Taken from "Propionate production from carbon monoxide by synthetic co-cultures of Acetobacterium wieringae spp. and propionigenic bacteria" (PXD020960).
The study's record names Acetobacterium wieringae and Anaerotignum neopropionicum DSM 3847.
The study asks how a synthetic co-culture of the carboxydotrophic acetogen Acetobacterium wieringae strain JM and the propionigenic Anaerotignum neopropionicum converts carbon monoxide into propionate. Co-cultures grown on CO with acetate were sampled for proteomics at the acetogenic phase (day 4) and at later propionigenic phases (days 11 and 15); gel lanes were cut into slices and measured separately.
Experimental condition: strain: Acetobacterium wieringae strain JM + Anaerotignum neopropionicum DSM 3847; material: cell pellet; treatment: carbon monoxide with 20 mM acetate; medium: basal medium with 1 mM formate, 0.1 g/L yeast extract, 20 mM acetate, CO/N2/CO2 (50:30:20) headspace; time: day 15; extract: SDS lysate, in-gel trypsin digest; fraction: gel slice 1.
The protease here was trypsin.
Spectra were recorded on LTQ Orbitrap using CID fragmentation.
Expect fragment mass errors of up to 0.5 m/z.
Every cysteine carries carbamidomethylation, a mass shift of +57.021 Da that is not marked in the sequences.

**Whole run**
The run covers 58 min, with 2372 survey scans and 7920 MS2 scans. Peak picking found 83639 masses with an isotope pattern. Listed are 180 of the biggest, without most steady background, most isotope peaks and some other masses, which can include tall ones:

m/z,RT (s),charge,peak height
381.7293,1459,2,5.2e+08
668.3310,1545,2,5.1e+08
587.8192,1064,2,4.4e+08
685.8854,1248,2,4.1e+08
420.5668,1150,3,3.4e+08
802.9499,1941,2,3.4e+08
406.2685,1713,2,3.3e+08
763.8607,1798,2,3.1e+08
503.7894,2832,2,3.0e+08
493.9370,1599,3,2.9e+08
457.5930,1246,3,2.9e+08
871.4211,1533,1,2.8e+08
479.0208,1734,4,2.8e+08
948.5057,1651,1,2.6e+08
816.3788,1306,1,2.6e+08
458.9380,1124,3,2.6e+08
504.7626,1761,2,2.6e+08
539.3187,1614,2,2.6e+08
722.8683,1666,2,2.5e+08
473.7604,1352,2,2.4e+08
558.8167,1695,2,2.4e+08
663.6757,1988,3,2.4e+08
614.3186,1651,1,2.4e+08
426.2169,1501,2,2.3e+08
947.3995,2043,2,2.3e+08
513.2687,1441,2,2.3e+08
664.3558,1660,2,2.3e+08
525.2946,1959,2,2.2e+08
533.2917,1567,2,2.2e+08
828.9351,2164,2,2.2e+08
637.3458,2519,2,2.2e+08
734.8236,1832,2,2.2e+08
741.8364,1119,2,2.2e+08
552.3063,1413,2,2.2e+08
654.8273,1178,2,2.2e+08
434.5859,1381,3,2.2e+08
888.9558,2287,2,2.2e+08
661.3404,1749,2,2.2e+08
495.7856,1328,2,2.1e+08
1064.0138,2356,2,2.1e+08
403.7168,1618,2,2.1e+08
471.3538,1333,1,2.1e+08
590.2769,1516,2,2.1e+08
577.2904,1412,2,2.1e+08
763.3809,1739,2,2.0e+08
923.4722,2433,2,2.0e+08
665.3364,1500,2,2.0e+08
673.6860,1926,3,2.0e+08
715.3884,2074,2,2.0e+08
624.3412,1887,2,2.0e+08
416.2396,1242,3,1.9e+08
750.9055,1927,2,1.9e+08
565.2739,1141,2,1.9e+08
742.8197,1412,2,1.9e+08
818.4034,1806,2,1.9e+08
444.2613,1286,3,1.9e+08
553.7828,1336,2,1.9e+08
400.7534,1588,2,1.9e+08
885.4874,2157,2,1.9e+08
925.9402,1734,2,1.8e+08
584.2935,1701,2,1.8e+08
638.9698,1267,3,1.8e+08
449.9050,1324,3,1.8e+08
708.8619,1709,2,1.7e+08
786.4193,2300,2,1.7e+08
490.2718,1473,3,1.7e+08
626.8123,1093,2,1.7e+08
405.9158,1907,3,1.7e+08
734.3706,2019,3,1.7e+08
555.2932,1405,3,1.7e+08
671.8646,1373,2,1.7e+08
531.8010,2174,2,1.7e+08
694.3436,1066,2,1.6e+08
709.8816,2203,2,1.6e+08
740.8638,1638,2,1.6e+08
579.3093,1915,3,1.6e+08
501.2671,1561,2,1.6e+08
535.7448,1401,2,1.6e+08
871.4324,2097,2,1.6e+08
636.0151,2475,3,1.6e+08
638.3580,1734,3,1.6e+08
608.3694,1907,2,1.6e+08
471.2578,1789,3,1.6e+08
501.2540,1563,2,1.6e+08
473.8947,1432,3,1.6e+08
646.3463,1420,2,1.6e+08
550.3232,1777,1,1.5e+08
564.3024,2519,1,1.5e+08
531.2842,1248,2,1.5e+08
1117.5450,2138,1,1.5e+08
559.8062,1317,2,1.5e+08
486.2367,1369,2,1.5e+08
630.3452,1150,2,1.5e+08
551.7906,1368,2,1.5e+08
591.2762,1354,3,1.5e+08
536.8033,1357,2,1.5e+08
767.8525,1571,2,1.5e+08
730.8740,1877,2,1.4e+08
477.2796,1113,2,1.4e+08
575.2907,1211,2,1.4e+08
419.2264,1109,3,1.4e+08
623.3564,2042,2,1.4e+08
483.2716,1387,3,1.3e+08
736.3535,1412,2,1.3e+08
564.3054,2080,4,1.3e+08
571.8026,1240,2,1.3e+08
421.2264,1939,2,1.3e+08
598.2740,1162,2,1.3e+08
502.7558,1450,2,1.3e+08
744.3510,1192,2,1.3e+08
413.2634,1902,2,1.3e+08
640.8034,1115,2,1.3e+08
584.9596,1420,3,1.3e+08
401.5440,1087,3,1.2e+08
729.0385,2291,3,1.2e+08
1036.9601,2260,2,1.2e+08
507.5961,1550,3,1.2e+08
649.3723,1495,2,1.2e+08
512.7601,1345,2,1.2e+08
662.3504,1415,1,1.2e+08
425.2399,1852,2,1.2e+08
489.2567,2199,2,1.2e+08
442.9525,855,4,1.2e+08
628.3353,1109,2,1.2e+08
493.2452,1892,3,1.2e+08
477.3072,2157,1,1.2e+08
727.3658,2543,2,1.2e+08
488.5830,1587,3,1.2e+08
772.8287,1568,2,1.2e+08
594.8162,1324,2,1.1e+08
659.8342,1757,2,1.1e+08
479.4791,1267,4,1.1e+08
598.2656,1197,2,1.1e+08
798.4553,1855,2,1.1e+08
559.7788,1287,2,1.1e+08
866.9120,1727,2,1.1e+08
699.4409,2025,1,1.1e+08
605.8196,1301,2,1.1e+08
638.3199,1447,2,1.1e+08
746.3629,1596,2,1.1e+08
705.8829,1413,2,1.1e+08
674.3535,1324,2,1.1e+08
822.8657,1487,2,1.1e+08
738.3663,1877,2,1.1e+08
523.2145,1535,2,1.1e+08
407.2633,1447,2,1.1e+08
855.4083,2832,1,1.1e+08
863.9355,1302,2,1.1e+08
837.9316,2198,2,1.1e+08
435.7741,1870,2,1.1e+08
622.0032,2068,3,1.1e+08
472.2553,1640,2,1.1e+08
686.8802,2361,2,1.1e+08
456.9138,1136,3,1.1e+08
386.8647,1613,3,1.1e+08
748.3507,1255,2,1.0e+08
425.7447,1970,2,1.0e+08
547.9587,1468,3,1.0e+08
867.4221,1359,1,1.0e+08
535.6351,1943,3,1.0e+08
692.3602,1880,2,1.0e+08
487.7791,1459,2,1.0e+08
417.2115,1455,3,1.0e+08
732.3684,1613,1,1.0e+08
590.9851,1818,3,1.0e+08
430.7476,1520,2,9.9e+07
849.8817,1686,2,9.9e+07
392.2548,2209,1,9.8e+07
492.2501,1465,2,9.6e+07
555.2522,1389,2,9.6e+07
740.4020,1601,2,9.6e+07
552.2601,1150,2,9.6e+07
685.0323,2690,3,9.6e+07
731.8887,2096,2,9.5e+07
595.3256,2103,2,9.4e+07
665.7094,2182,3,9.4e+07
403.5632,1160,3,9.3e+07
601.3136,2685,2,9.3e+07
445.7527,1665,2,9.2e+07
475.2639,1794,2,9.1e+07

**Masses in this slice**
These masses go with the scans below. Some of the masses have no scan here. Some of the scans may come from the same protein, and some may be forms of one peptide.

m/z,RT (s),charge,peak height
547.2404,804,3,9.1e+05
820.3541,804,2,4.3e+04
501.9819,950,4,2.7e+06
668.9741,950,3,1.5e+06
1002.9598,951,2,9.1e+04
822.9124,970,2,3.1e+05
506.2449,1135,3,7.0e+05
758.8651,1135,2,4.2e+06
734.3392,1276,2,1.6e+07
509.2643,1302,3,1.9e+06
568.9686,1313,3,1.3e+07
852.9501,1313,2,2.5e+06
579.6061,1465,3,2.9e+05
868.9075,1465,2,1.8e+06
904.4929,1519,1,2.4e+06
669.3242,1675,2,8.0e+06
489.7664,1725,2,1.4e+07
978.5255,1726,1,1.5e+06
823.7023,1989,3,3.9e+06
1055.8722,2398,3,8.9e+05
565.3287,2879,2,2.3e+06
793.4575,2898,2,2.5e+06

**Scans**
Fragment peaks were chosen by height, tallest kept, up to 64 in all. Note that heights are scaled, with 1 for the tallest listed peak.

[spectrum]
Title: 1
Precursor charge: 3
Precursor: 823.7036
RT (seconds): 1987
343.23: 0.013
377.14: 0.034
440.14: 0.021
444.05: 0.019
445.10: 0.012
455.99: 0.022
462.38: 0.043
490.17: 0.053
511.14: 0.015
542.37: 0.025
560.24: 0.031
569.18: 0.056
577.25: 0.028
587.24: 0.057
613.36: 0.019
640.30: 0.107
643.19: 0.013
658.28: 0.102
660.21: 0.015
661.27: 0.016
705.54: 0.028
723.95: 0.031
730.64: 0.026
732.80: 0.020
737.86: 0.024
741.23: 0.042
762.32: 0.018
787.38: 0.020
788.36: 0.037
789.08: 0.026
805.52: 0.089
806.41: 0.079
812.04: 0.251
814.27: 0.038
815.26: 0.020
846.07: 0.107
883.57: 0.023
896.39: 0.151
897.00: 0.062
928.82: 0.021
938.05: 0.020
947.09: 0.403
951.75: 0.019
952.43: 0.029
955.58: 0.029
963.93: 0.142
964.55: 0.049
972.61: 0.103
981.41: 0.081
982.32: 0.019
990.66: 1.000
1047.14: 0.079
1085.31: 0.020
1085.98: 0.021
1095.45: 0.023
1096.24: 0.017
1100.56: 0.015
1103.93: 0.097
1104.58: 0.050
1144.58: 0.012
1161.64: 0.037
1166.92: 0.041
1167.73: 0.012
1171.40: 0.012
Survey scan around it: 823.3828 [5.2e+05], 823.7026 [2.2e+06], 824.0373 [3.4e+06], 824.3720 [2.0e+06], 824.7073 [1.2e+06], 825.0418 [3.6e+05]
Peaks accounted for:
883.57 y7
737.86 y12++
788.36 y13++
846.07 y14++
896.39 y15++
947.09 y16++
990.66 y17++
1047.14 y18++
1103.93 y19++
1161.64 y20++
377.14 b3
490.17 b4
577.25 b5
560.24 b5-NH3
981.41 y8-NH3 or y17-H2O++
Top hit: FDNLSTTDTNQFSDIDNHWAK
Probability: 99%

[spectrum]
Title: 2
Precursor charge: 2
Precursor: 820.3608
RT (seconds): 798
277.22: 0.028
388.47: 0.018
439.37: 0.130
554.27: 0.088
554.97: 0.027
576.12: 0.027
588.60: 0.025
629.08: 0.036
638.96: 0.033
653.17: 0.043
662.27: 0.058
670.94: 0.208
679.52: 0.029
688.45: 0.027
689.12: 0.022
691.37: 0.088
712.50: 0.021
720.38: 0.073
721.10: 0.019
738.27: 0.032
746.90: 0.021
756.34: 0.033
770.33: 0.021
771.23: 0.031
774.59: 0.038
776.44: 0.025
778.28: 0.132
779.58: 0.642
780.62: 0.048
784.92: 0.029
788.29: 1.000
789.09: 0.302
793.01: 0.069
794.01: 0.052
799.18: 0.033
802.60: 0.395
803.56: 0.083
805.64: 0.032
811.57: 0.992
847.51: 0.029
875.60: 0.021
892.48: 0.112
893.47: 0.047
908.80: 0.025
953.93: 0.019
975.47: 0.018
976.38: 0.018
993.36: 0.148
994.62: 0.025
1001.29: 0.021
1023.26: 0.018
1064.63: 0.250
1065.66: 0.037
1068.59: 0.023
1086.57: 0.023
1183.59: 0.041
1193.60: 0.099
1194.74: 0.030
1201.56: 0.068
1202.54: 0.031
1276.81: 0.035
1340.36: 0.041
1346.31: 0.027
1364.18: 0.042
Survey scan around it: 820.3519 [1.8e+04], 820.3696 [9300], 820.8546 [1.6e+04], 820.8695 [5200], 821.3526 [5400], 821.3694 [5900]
Peaks accounted for:
439.37 y3
554.27 y4
691.37 y5
778.28 y6
892.48 y7
993.36 y8
1064.63 y9
1193.60 y10
670.94 y11++
576.12 b5
1086.57 b10
1201.56 b11
975.47 y8-H2O
1068.59 b10-H2O
1183.59 b11-H2O
811.57 parent-H2O++
893.47 y7 isotope
1065.66 y9 isotope
1194.74 y10 isotope
1202.54 b11 isotope
Top hit: EAVM[Oxidation]EATNSHDYTR
Probability: 99%

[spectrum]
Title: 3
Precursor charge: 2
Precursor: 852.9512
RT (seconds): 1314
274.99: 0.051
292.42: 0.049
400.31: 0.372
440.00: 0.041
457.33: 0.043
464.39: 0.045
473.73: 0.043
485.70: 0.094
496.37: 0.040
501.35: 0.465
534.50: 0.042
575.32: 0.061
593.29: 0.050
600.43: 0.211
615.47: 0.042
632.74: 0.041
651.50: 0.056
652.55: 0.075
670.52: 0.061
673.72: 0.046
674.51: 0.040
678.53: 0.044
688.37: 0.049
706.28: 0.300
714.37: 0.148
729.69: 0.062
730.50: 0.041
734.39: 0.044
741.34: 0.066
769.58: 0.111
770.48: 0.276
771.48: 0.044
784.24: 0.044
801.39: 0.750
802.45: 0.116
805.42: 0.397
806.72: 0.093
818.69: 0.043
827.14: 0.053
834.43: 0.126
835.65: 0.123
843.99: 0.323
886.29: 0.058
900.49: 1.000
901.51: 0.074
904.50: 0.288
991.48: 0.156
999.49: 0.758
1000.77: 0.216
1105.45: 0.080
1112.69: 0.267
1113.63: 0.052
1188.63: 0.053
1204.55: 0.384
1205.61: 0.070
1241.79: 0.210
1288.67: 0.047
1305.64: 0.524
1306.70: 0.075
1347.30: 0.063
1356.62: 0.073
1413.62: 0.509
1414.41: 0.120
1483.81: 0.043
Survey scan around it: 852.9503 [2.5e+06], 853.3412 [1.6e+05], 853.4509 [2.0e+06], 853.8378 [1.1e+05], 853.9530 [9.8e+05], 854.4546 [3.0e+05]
Peaks accounted for:
400.31 y3
501.35 y4
600.43 y5
714.37 y6
801.39 y7
900.49 y8
999.49 y9
1112.69 y10
1241.79 y11
1356.62 y12
1413.62 y13
464.39 b4
593.29 b5
706.28 b6
805.42 b7
904.50 b8
991.48 b9
1105.45 b10
1204.55 b11
1305.64 b12
784.24 y7-NH3
274.99 b2-NH3
575.32 b5-H2O
688.37 b6-H2O
1288.67 b12-NH3
843.99 parent-H2O++
802.45 y7 isotope
901.51 y8 isotope
1113.63 y10 isotope
1205.61 b11 isotope
1306.70 b12 isotope
Top hit: YKGDEIVVSNVTPQR
Probability: 99%

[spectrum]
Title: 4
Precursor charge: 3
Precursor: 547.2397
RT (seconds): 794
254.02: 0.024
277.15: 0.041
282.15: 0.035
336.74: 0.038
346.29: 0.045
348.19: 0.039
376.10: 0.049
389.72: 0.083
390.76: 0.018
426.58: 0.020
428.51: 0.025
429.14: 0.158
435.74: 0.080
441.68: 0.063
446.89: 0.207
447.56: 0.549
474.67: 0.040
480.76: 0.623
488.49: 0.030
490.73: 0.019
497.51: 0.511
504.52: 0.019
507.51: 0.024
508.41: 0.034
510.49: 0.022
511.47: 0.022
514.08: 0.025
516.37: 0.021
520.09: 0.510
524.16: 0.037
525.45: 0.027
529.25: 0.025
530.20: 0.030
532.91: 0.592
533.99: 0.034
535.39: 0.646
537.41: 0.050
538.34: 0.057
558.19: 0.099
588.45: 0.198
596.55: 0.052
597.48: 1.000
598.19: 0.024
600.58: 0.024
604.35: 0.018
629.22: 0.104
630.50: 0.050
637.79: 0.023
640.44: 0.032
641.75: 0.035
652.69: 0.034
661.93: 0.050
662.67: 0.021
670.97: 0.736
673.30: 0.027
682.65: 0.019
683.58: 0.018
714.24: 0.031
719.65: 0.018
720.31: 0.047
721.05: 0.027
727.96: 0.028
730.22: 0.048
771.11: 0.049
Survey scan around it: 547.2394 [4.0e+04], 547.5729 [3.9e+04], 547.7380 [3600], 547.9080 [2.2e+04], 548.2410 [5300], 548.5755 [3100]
Peaks accounted for:
389.72 y6++
446.89 y7++
497.51 y8++
532.91 y9++
597.48 y10++
670.97 y11++
447.56 y11+++
480.76 y12+++
588.45 y10-H2O++
429.14 b4-H2O
558.19 b5-H2O
629.22 b6-H2O
Top hit: EAVM[Oxidation]EATNSHDYTR
Probability: 99%

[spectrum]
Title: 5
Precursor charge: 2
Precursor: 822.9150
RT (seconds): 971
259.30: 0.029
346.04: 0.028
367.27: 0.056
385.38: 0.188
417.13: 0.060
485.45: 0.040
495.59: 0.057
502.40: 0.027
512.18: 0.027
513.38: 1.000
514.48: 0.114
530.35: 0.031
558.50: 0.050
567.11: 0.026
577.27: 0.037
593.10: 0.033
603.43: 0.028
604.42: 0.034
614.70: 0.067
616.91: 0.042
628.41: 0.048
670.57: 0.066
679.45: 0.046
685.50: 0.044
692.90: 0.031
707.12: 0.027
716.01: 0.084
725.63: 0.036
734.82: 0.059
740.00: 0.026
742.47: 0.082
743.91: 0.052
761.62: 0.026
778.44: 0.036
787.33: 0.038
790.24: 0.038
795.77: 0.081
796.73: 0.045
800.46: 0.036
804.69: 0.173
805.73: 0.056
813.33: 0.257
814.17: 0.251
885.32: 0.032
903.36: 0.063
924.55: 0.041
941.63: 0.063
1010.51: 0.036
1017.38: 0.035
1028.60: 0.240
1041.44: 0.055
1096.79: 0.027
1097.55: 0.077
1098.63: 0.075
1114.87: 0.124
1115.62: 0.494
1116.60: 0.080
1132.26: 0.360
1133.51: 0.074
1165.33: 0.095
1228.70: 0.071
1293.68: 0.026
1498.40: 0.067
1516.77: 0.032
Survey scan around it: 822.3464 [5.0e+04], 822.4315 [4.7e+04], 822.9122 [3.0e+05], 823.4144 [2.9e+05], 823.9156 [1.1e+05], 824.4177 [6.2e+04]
Peaks accounted for: nothing assigned
Top hit: no peptide assigned

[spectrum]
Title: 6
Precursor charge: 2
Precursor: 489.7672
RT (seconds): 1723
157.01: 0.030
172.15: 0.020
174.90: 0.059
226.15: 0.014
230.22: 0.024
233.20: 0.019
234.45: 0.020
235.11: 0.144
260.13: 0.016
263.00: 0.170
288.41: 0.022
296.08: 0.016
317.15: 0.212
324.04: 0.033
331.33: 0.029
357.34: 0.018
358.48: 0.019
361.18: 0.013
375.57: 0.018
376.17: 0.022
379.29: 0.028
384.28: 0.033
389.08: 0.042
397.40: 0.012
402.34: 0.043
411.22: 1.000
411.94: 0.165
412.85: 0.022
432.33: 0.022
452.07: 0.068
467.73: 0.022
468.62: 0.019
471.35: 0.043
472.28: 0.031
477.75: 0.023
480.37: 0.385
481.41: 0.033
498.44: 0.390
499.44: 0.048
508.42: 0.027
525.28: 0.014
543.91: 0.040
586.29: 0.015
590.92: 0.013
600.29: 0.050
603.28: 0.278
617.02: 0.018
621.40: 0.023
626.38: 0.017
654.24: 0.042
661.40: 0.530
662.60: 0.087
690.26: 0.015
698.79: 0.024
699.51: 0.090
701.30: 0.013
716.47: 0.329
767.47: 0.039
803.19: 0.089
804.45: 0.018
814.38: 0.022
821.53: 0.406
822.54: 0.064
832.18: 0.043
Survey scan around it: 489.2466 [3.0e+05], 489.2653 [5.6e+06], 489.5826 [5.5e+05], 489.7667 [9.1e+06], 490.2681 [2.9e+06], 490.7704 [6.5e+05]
Peaks accounted for:
331.33 y3
402.34 y4
603.28 y6
716.47 y7
432.33 y8++
263.00 b2
376.17 b3
471.35 y5-H2O
814.38 b8-H2O
235.11 a2
480.37 parent-H2O++
Top hit: DFINSAALK
Probability: 95%

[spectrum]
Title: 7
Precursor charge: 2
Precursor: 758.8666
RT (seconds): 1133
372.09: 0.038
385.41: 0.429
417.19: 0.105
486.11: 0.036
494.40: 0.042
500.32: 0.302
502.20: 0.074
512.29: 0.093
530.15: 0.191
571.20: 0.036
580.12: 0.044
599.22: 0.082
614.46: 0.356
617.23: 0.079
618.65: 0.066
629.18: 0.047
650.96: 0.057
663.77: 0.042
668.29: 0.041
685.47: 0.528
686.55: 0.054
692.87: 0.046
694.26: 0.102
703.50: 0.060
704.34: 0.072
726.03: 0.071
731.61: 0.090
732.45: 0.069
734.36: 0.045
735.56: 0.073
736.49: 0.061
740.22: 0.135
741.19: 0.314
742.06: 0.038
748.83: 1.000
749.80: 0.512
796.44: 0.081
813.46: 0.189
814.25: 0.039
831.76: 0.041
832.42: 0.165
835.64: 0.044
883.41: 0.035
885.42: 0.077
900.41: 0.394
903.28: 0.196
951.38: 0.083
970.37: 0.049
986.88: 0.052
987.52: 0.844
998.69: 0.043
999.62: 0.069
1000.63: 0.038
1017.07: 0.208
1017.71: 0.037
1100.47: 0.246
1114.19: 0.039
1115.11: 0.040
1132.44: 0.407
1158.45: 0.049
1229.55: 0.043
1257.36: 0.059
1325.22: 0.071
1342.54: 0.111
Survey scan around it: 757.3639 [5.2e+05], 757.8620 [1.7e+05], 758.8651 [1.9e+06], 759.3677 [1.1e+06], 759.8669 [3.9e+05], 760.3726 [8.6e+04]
Peaks accounted for:
385.41 y3
500.32 y4
614.46 y5
685.47 y6
813.46 y7
900.41 y8
987.52 y9
494.40 y9++
1100.47 y10
417.19 b4
530.15 b5
617.23 b6
704.34 b7
832.42 b8
903.28 b9
1132.44 b11
1342.54 b13
668.29 y6-NH3
796.44 y7-NH3
883.41 y8-NH3
512.29 b5-H2O
599.22 b6-H2O
885.42 b9-H2O
999.62 b10-H2O
502.20 a5
686.55 y6 isotope
1000.63 b10-H2O isotope
Top hit: ASEEISSQANDPIR
Probability: 99%

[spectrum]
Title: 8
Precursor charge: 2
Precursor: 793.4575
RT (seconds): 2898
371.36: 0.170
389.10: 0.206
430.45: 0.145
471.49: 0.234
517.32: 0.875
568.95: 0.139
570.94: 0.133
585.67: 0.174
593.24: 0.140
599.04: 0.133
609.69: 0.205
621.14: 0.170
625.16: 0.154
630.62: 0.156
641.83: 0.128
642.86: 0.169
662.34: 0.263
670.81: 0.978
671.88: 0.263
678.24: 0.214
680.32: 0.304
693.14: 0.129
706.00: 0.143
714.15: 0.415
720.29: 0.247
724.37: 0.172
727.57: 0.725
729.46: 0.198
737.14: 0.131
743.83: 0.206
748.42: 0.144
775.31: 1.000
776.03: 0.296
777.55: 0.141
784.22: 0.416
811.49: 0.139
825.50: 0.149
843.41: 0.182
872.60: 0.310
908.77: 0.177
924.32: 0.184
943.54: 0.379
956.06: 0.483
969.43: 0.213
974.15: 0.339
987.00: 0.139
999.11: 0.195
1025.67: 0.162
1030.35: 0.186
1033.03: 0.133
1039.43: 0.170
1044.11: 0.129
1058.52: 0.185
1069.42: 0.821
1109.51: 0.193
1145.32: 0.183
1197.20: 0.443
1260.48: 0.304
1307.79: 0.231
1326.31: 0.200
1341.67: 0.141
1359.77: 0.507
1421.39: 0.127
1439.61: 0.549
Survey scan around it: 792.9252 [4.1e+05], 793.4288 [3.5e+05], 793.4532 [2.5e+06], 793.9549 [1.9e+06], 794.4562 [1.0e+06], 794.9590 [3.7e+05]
Peaks accounted for:
389.10 y3
517.32 y4
872.60 y7
943.54 y8
1145.32 y10
1260.48 y11
1359.77 y12
680.32 y12++
714.15 b7
843.41 b8
1069.42 b10
1439.61 b13
625.16 b6-H2O
784.22 parent-H2O++
Top hit: LIVDTTAELIQELK
Probability: 99%

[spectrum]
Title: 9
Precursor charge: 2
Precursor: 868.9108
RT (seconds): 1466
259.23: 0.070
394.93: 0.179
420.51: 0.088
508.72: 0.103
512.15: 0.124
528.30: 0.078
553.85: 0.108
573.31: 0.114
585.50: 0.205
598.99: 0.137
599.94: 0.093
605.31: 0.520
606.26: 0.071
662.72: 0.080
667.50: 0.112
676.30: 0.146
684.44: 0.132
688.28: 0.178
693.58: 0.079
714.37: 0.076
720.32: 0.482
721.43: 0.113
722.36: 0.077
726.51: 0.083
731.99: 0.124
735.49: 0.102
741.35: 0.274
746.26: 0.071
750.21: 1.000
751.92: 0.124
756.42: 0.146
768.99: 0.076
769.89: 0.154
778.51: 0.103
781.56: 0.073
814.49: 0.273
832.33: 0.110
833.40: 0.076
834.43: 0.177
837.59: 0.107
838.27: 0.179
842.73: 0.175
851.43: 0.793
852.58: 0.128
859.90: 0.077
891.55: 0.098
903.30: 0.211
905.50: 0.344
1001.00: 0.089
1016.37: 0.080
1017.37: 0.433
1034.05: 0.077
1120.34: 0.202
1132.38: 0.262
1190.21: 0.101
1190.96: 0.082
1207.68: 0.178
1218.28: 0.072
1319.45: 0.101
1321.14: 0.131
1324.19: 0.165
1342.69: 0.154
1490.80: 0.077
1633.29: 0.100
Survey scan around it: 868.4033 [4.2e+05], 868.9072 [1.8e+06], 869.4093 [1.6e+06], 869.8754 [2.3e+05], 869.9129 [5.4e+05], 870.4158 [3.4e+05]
Relative to scan 7, the neutral mass is about 220.09 Da heavier. The peaks in common include scan 7's b8, b9, b11 and b13. Moved by the same mass: that scan's y3 to 605.31 (y5 here), y4 to 720.32 (y6 here), y5 to 834.43 (y7 here), y6 to 905.50 (y8 here), y8 to 1120.34 (y10 here).
Peaks accounted for:
394.93 y3
605.31 y5
720.32 y6
834.43 y7
905.50 y8
1120.34 y10
1207.68 y11
832.33 b8
903.30 b9
1017.37 b10
1132.38 b11
1342.69 b13
750.21 b14++
778.51 b15++
1016.37 y9-NH3
512.15 b5-H2O
676.30 a7
859.90 parent-H2O++
606.26 y5 isotope
721.43 y6 isotope
Top hit: ASEEISSQANDPIRGY
Probability: 99%

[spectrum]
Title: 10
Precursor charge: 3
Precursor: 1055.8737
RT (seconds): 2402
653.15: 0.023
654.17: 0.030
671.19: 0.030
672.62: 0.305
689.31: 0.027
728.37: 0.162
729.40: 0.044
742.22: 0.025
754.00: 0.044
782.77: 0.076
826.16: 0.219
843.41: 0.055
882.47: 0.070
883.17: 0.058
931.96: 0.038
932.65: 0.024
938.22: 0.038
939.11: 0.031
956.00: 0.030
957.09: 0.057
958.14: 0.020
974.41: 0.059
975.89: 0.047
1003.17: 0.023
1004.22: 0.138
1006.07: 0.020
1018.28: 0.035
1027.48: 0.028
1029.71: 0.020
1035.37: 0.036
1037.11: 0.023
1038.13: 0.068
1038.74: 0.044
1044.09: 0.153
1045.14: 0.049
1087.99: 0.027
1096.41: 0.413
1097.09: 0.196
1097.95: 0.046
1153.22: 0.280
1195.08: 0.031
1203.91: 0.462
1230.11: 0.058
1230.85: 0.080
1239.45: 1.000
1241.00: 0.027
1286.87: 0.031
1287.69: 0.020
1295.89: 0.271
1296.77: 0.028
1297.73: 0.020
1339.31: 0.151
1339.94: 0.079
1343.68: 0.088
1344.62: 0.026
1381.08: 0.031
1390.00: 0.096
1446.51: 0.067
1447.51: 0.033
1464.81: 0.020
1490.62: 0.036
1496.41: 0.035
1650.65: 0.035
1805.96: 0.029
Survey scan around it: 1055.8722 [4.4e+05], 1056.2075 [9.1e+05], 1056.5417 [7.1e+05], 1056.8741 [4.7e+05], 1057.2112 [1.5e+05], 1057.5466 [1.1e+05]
Peaks accounted for:
728.37 y7
1343.68 y13
672.62 y13++
754.00 y14++
1650.65 y16
826.16 y16++
882.47 y17++
931.96 y18++
1004.22 y20++
1096.41 y22++
1153.22 y23++
1203.91 y24++
1239.45 y25++
1295.89 y26++
1339.31 y27++
1390.00 y28++
689.31 b6
974.41 b9
1496.41 b30++
671.19 b6-H2O
843.41 b8-H2O
1027.48 b10-H2O
729.40 y7 isotope
1344.62 y13 isotope
Top hit: WSNTSIATLANGSVISGYPGGEFKPGNAITR
Probability: 99%

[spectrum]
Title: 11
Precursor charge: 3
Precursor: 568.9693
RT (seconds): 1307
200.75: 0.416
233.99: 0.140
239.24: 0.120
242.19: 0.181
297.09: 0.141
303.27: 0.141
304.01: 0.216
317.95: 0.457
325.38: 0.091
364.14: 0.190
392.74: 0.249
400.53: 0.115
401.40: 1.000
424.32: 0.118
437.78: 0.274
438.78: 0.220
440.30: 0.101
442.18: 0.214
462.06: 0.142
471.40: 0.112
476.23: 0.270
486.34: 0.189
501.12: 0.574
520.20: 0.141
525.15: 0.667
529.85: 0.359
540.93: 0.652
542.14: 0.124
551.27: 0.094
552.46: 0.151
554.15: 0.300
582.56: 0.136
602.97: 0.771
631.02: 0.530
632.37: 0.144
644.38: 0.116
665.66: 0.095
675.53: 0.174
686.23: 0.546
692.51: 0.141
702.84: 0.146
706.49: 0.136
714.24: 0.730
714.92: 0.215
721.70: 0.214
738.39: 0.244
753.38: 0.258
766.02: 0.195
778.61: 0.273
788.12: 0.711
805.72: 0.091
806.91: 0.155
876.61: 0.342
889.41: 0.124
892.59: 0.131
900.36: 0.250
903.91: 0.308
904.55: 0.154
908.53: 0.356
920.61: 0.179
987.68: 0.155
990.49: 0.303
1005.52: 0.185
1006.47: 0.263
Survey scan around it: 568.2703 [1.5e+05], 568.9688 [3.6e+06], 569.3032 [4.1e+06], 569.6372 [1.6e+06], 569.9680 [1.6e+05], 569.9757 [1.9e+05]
The same neutral mass as scan 3, in a different charge state and at about the same time. The peaks in common include scan 3's b8, y4, y6 and y8.
Peaks accounted for:
200.75 y3++
501.12 y4
714.24 y6
401.40 y7++
900.36 y8
297.09 b5++
904.55 b8
602.97 b11++
766.02 b14++
644.38 b12-H2O++
Top hit: YKGDEIVVSNVTPQR
Probability: 98%

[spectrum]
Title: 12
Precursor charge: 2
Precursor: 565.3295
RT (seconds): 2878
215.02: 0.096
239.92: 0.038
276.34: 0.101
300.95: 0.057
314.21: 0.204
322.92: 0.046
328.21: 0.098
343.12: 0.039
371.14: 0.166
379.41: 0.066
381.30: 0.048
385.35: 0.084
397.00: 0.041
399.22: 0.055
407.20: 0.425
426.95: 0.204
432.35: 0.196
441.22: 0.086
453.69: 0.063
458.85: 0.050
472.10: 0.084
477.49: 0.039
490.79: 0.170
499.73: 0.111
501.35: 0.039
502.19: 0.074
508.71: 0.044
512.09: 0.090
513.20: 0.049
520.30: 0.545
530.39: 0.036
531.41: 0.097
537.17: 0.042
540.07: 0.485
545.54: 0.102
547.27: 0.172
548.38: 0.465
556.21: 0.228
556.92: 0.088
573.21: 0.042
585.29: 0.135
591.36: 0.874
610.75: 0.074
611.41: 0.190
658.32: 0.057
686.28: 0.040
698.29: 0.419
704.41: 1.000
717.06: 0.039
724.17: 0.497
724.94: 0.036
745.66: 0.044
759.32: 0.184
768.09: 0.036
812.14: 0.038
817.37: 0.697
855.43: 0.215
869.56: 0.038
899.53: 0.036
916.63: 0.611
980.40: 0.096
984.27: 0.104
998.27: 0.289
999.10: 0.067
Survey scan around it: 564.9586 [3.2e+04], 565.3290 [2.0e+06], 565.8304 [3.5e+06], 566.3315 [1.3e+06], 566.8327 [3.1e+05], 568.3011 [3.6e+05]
Peaks accounted for:
432.35 y4
658.32 y6
759.32 y7
371.14 b4
472.10 b5
585.29 b6
698.29 b7
899.53 b9
998.27 b10
980.40 b10-H2O
343.12 a4
556.21 parent-H2O++
999.10 b10 isotope
Top hit: AEAVTLINSVL
Probability: 75%

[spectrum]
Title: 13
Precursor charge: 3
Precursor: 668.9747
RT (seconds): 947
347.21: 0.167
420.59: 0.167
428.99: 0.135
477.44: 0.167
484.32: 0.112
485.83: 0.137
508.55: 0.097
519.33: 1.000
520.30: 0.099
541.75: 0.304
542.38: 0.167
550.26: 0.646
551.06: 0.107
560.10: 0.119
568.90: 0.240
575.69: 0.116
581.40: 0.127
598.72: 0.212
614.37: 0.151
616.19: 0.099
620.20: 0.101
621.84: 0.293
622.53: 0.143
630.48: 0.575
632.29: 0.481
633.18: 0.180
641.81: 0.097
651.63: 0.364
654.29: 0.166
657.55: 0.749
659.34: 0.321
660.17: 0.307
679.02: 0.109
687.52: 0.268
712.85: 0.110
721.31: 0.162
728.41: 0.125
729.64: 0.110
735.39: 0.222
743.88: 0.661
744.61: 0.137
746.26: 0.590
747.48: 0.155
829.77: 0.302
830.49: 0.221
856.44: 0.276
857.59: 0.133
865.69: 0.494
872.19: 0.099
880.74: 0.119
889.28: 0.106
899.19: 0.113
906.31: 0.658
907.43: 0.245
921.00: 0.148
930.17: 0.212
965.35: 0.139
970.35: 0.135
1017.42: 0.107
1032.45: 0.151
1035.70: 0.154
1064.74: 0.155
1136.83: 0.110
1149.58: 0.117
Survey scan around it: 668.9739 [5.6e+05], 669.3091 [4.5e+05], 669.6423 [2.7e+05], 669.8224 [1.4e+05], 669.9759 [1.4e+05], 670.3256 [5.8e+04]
Peaks accounted for:
519.33 y5
632.29 y6
746.26 y7
906.31 y8
1149.58 y10
865.69 y15++
484.32 b4
856.44 b7
970.35 b8
485.83 b8++
550.26 b9++
630.48 b10++
687.52 b11++
743.88 b12++
880.74 b15++
930.17 b16++
347.21 y3 or b3
728.41 b6 or y7-H2O
829.77 y14++ or b14++
520.30 y5 isotope
633.18 y6 isotope
857.59 b7 isotope
907.43 y8 isotope
Top hit: FKAHDEQNECNIGDTVK
Probability: 99%

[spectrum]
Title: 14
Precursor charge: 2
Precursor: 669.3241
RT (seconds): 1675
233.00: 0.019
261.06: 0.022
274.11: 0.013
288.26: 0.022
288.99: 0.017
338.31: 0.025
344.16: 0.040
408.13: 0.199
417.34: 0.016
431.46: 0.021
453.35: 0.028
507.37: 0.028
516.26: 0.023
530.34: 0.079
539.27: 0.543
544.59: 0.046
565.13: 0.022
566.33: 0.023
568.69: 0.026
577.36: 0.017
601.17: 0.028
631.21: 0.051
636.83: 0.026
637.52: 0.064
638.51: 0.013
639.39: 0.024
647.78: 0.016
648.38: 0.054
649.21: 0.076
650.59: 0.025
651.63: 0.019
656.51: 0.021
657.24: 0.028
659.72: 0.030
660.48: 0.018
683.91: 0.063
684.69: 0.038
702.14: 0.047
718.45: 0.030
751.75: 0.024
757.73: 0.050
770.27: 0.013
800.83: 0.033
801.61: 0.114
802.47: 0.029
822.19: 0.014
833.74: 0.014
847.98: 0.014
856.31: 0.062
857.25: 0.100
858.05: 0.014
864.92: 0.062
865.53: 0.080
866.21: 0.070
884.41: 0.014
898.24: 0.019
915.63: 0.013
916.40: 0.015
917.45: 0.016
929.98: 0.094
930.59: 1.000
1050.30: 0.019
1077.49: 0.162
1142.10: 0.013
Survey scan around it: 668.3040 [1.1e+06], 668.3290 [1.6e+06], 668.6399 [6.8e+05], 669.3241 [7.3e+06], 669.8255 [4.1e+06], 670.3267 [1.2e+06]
Peaks accounted for:
288.26 y2
516.26 y4
631.21 y5
718.45 y6
930.59 y8
1077.49 y9
539.27 y9++
261.06 b2
408.13 b3
Top hit: FIM[Oxidation]PDSDVELR
Probability: 99%

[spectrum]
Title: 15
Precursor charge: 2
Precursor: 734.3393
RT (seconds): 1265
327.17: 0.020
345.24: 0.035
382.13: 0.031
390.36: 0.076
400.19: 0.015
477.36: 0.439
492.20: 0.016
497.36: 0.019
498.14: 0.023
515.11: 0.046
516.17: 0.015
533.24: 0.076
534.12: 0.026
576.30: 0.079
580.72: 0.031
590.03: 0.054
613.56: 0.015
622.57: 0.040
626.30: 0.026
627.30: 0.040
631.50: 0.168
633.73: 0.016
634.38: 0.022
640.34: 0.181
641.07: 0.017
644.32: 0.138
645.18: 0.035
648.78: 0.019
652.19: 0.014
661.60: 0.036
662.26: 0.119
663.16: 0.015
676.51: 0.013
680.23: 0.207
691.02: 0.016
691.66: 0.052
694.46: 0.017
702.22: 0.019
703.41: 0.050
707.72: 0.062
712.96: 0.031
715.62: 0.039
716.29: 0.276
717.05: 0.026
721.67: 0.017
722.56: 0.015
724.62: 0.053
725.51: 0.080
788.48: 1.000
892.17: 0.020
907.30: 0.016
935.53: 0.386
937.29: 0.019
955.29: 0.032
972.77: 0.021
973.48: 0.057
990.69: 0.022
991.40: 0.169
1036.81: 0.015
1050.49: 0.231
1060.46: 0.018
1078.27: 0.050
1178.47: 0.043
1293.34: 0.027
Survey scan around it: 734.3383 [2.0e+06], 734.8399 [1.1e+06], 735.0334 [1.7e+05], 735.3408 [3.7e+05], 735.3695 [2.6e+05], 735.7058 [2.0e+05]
Peaks accounted for:
477.36 y4
576.30 y5
788.48 y7
935.53 y8
1050.49 y9
1178.47 y10
590.03 y10++
640.34 y11++
533.24 b5
680.23 b6
991.40 b9
631.50 y11-H2O++
515.11 b5-H2O
662.26 b6-H2O
973.48 b9-H2O
725.51 parent-H2O++
534.12 b5 isotope
Top hit: STTQDFPDVSSQR
Probability: 99%

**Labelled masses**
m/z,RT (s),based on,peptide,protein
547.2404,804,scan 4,EAVM[Oxidation]EATNSHDYTR,Cellulosome-anchoring protein (A0A136WF80)
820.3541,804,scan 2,EAVM[Oxidation]EATNSHDYTR,Cellulosome-anchoring protein (A0A136WF80)
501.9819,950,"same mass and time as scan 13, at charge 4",FKAHDEQNECNIGDTVK,rpsQ
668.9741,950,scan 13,FKAHDEQNECNIGDTVK,rpsQ
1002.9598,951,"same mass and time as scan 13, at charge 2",FKAHDEQNECNIGDTVK,rpsQ
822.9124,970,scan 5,unknown,-
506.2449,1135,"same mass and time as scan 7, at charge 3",ASEEISSQANDPIR,Cellulosome-anchoring protein (A0A136WF80)
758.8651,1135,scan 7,ASEEISSQANDPIR,Cellulosome-anchoring protein (A0A136WF80)
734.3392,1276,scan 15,STTQDFPDVSSQR,Cellulosome-anchoring protein (A0A136WF80)
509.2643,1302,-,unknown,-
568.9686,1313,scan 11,YKGDEIVVSNVTPQR,Cellulosome-anchoring protein (A0A136WF80)
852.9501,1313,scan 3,YKGDEIVVSNVTPQR,Cellulosome-anchoring protein (A0A136WF80)
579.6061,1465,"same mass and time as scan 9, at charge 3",ASEEISSQANDPIRGY,Cellulosome-anchoring protein (A0A136WF80)
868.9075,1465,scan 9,ASEEISSQANDPIRGY,Cellulosome-anchoring protein (A0A136WF80)
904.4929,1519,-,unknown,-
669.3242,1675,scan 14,FIM[Oxidation]PDSDVELR,Cellulosome-anchoring protein (A0A136WF80)
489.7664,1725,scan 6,DFINSAALK,Cellulosome-anchoring protein (A0A136WF80)
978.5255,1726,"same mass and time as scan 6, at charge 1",DFINSAALK,Cellulosome-anchoring protein (A0A136WF80)
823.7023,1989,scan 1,FDNLSTTDTNQFSDIDNHWAK,Cellulosome-anchoring protein (A0A136WF80)
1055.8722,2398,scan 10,WSNTSIATLANGSVISGYPGGEFKPGNAITR,Cellulosome-anchoring protein (A0A136WF80)
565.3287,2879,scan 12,AEAVTLINSVL (uncertain),"Cellulosome-anchoring protein (A0A136WF80), if the peptide is right"
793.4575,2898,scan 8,LIVDTTAELIQELK,Cellulosome-anchoring protein (A0A136WF80)

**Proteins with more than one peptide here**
- Scans 1, 2, 3, 4, 6, 7, 8, 9, 10, 11, 14 and 15: 10 peptides of Cellulosome-anchoring protein (ancA_4, A0A136WF80, Anaerotignum neopropionicum). These scans cover residues 1265-1280, 1294-1307, 1362-1376, 1398-1408, 1646-1689, 1699-1728 and 1785-1798 of its 1817 residues. Scan 12 may belong here too.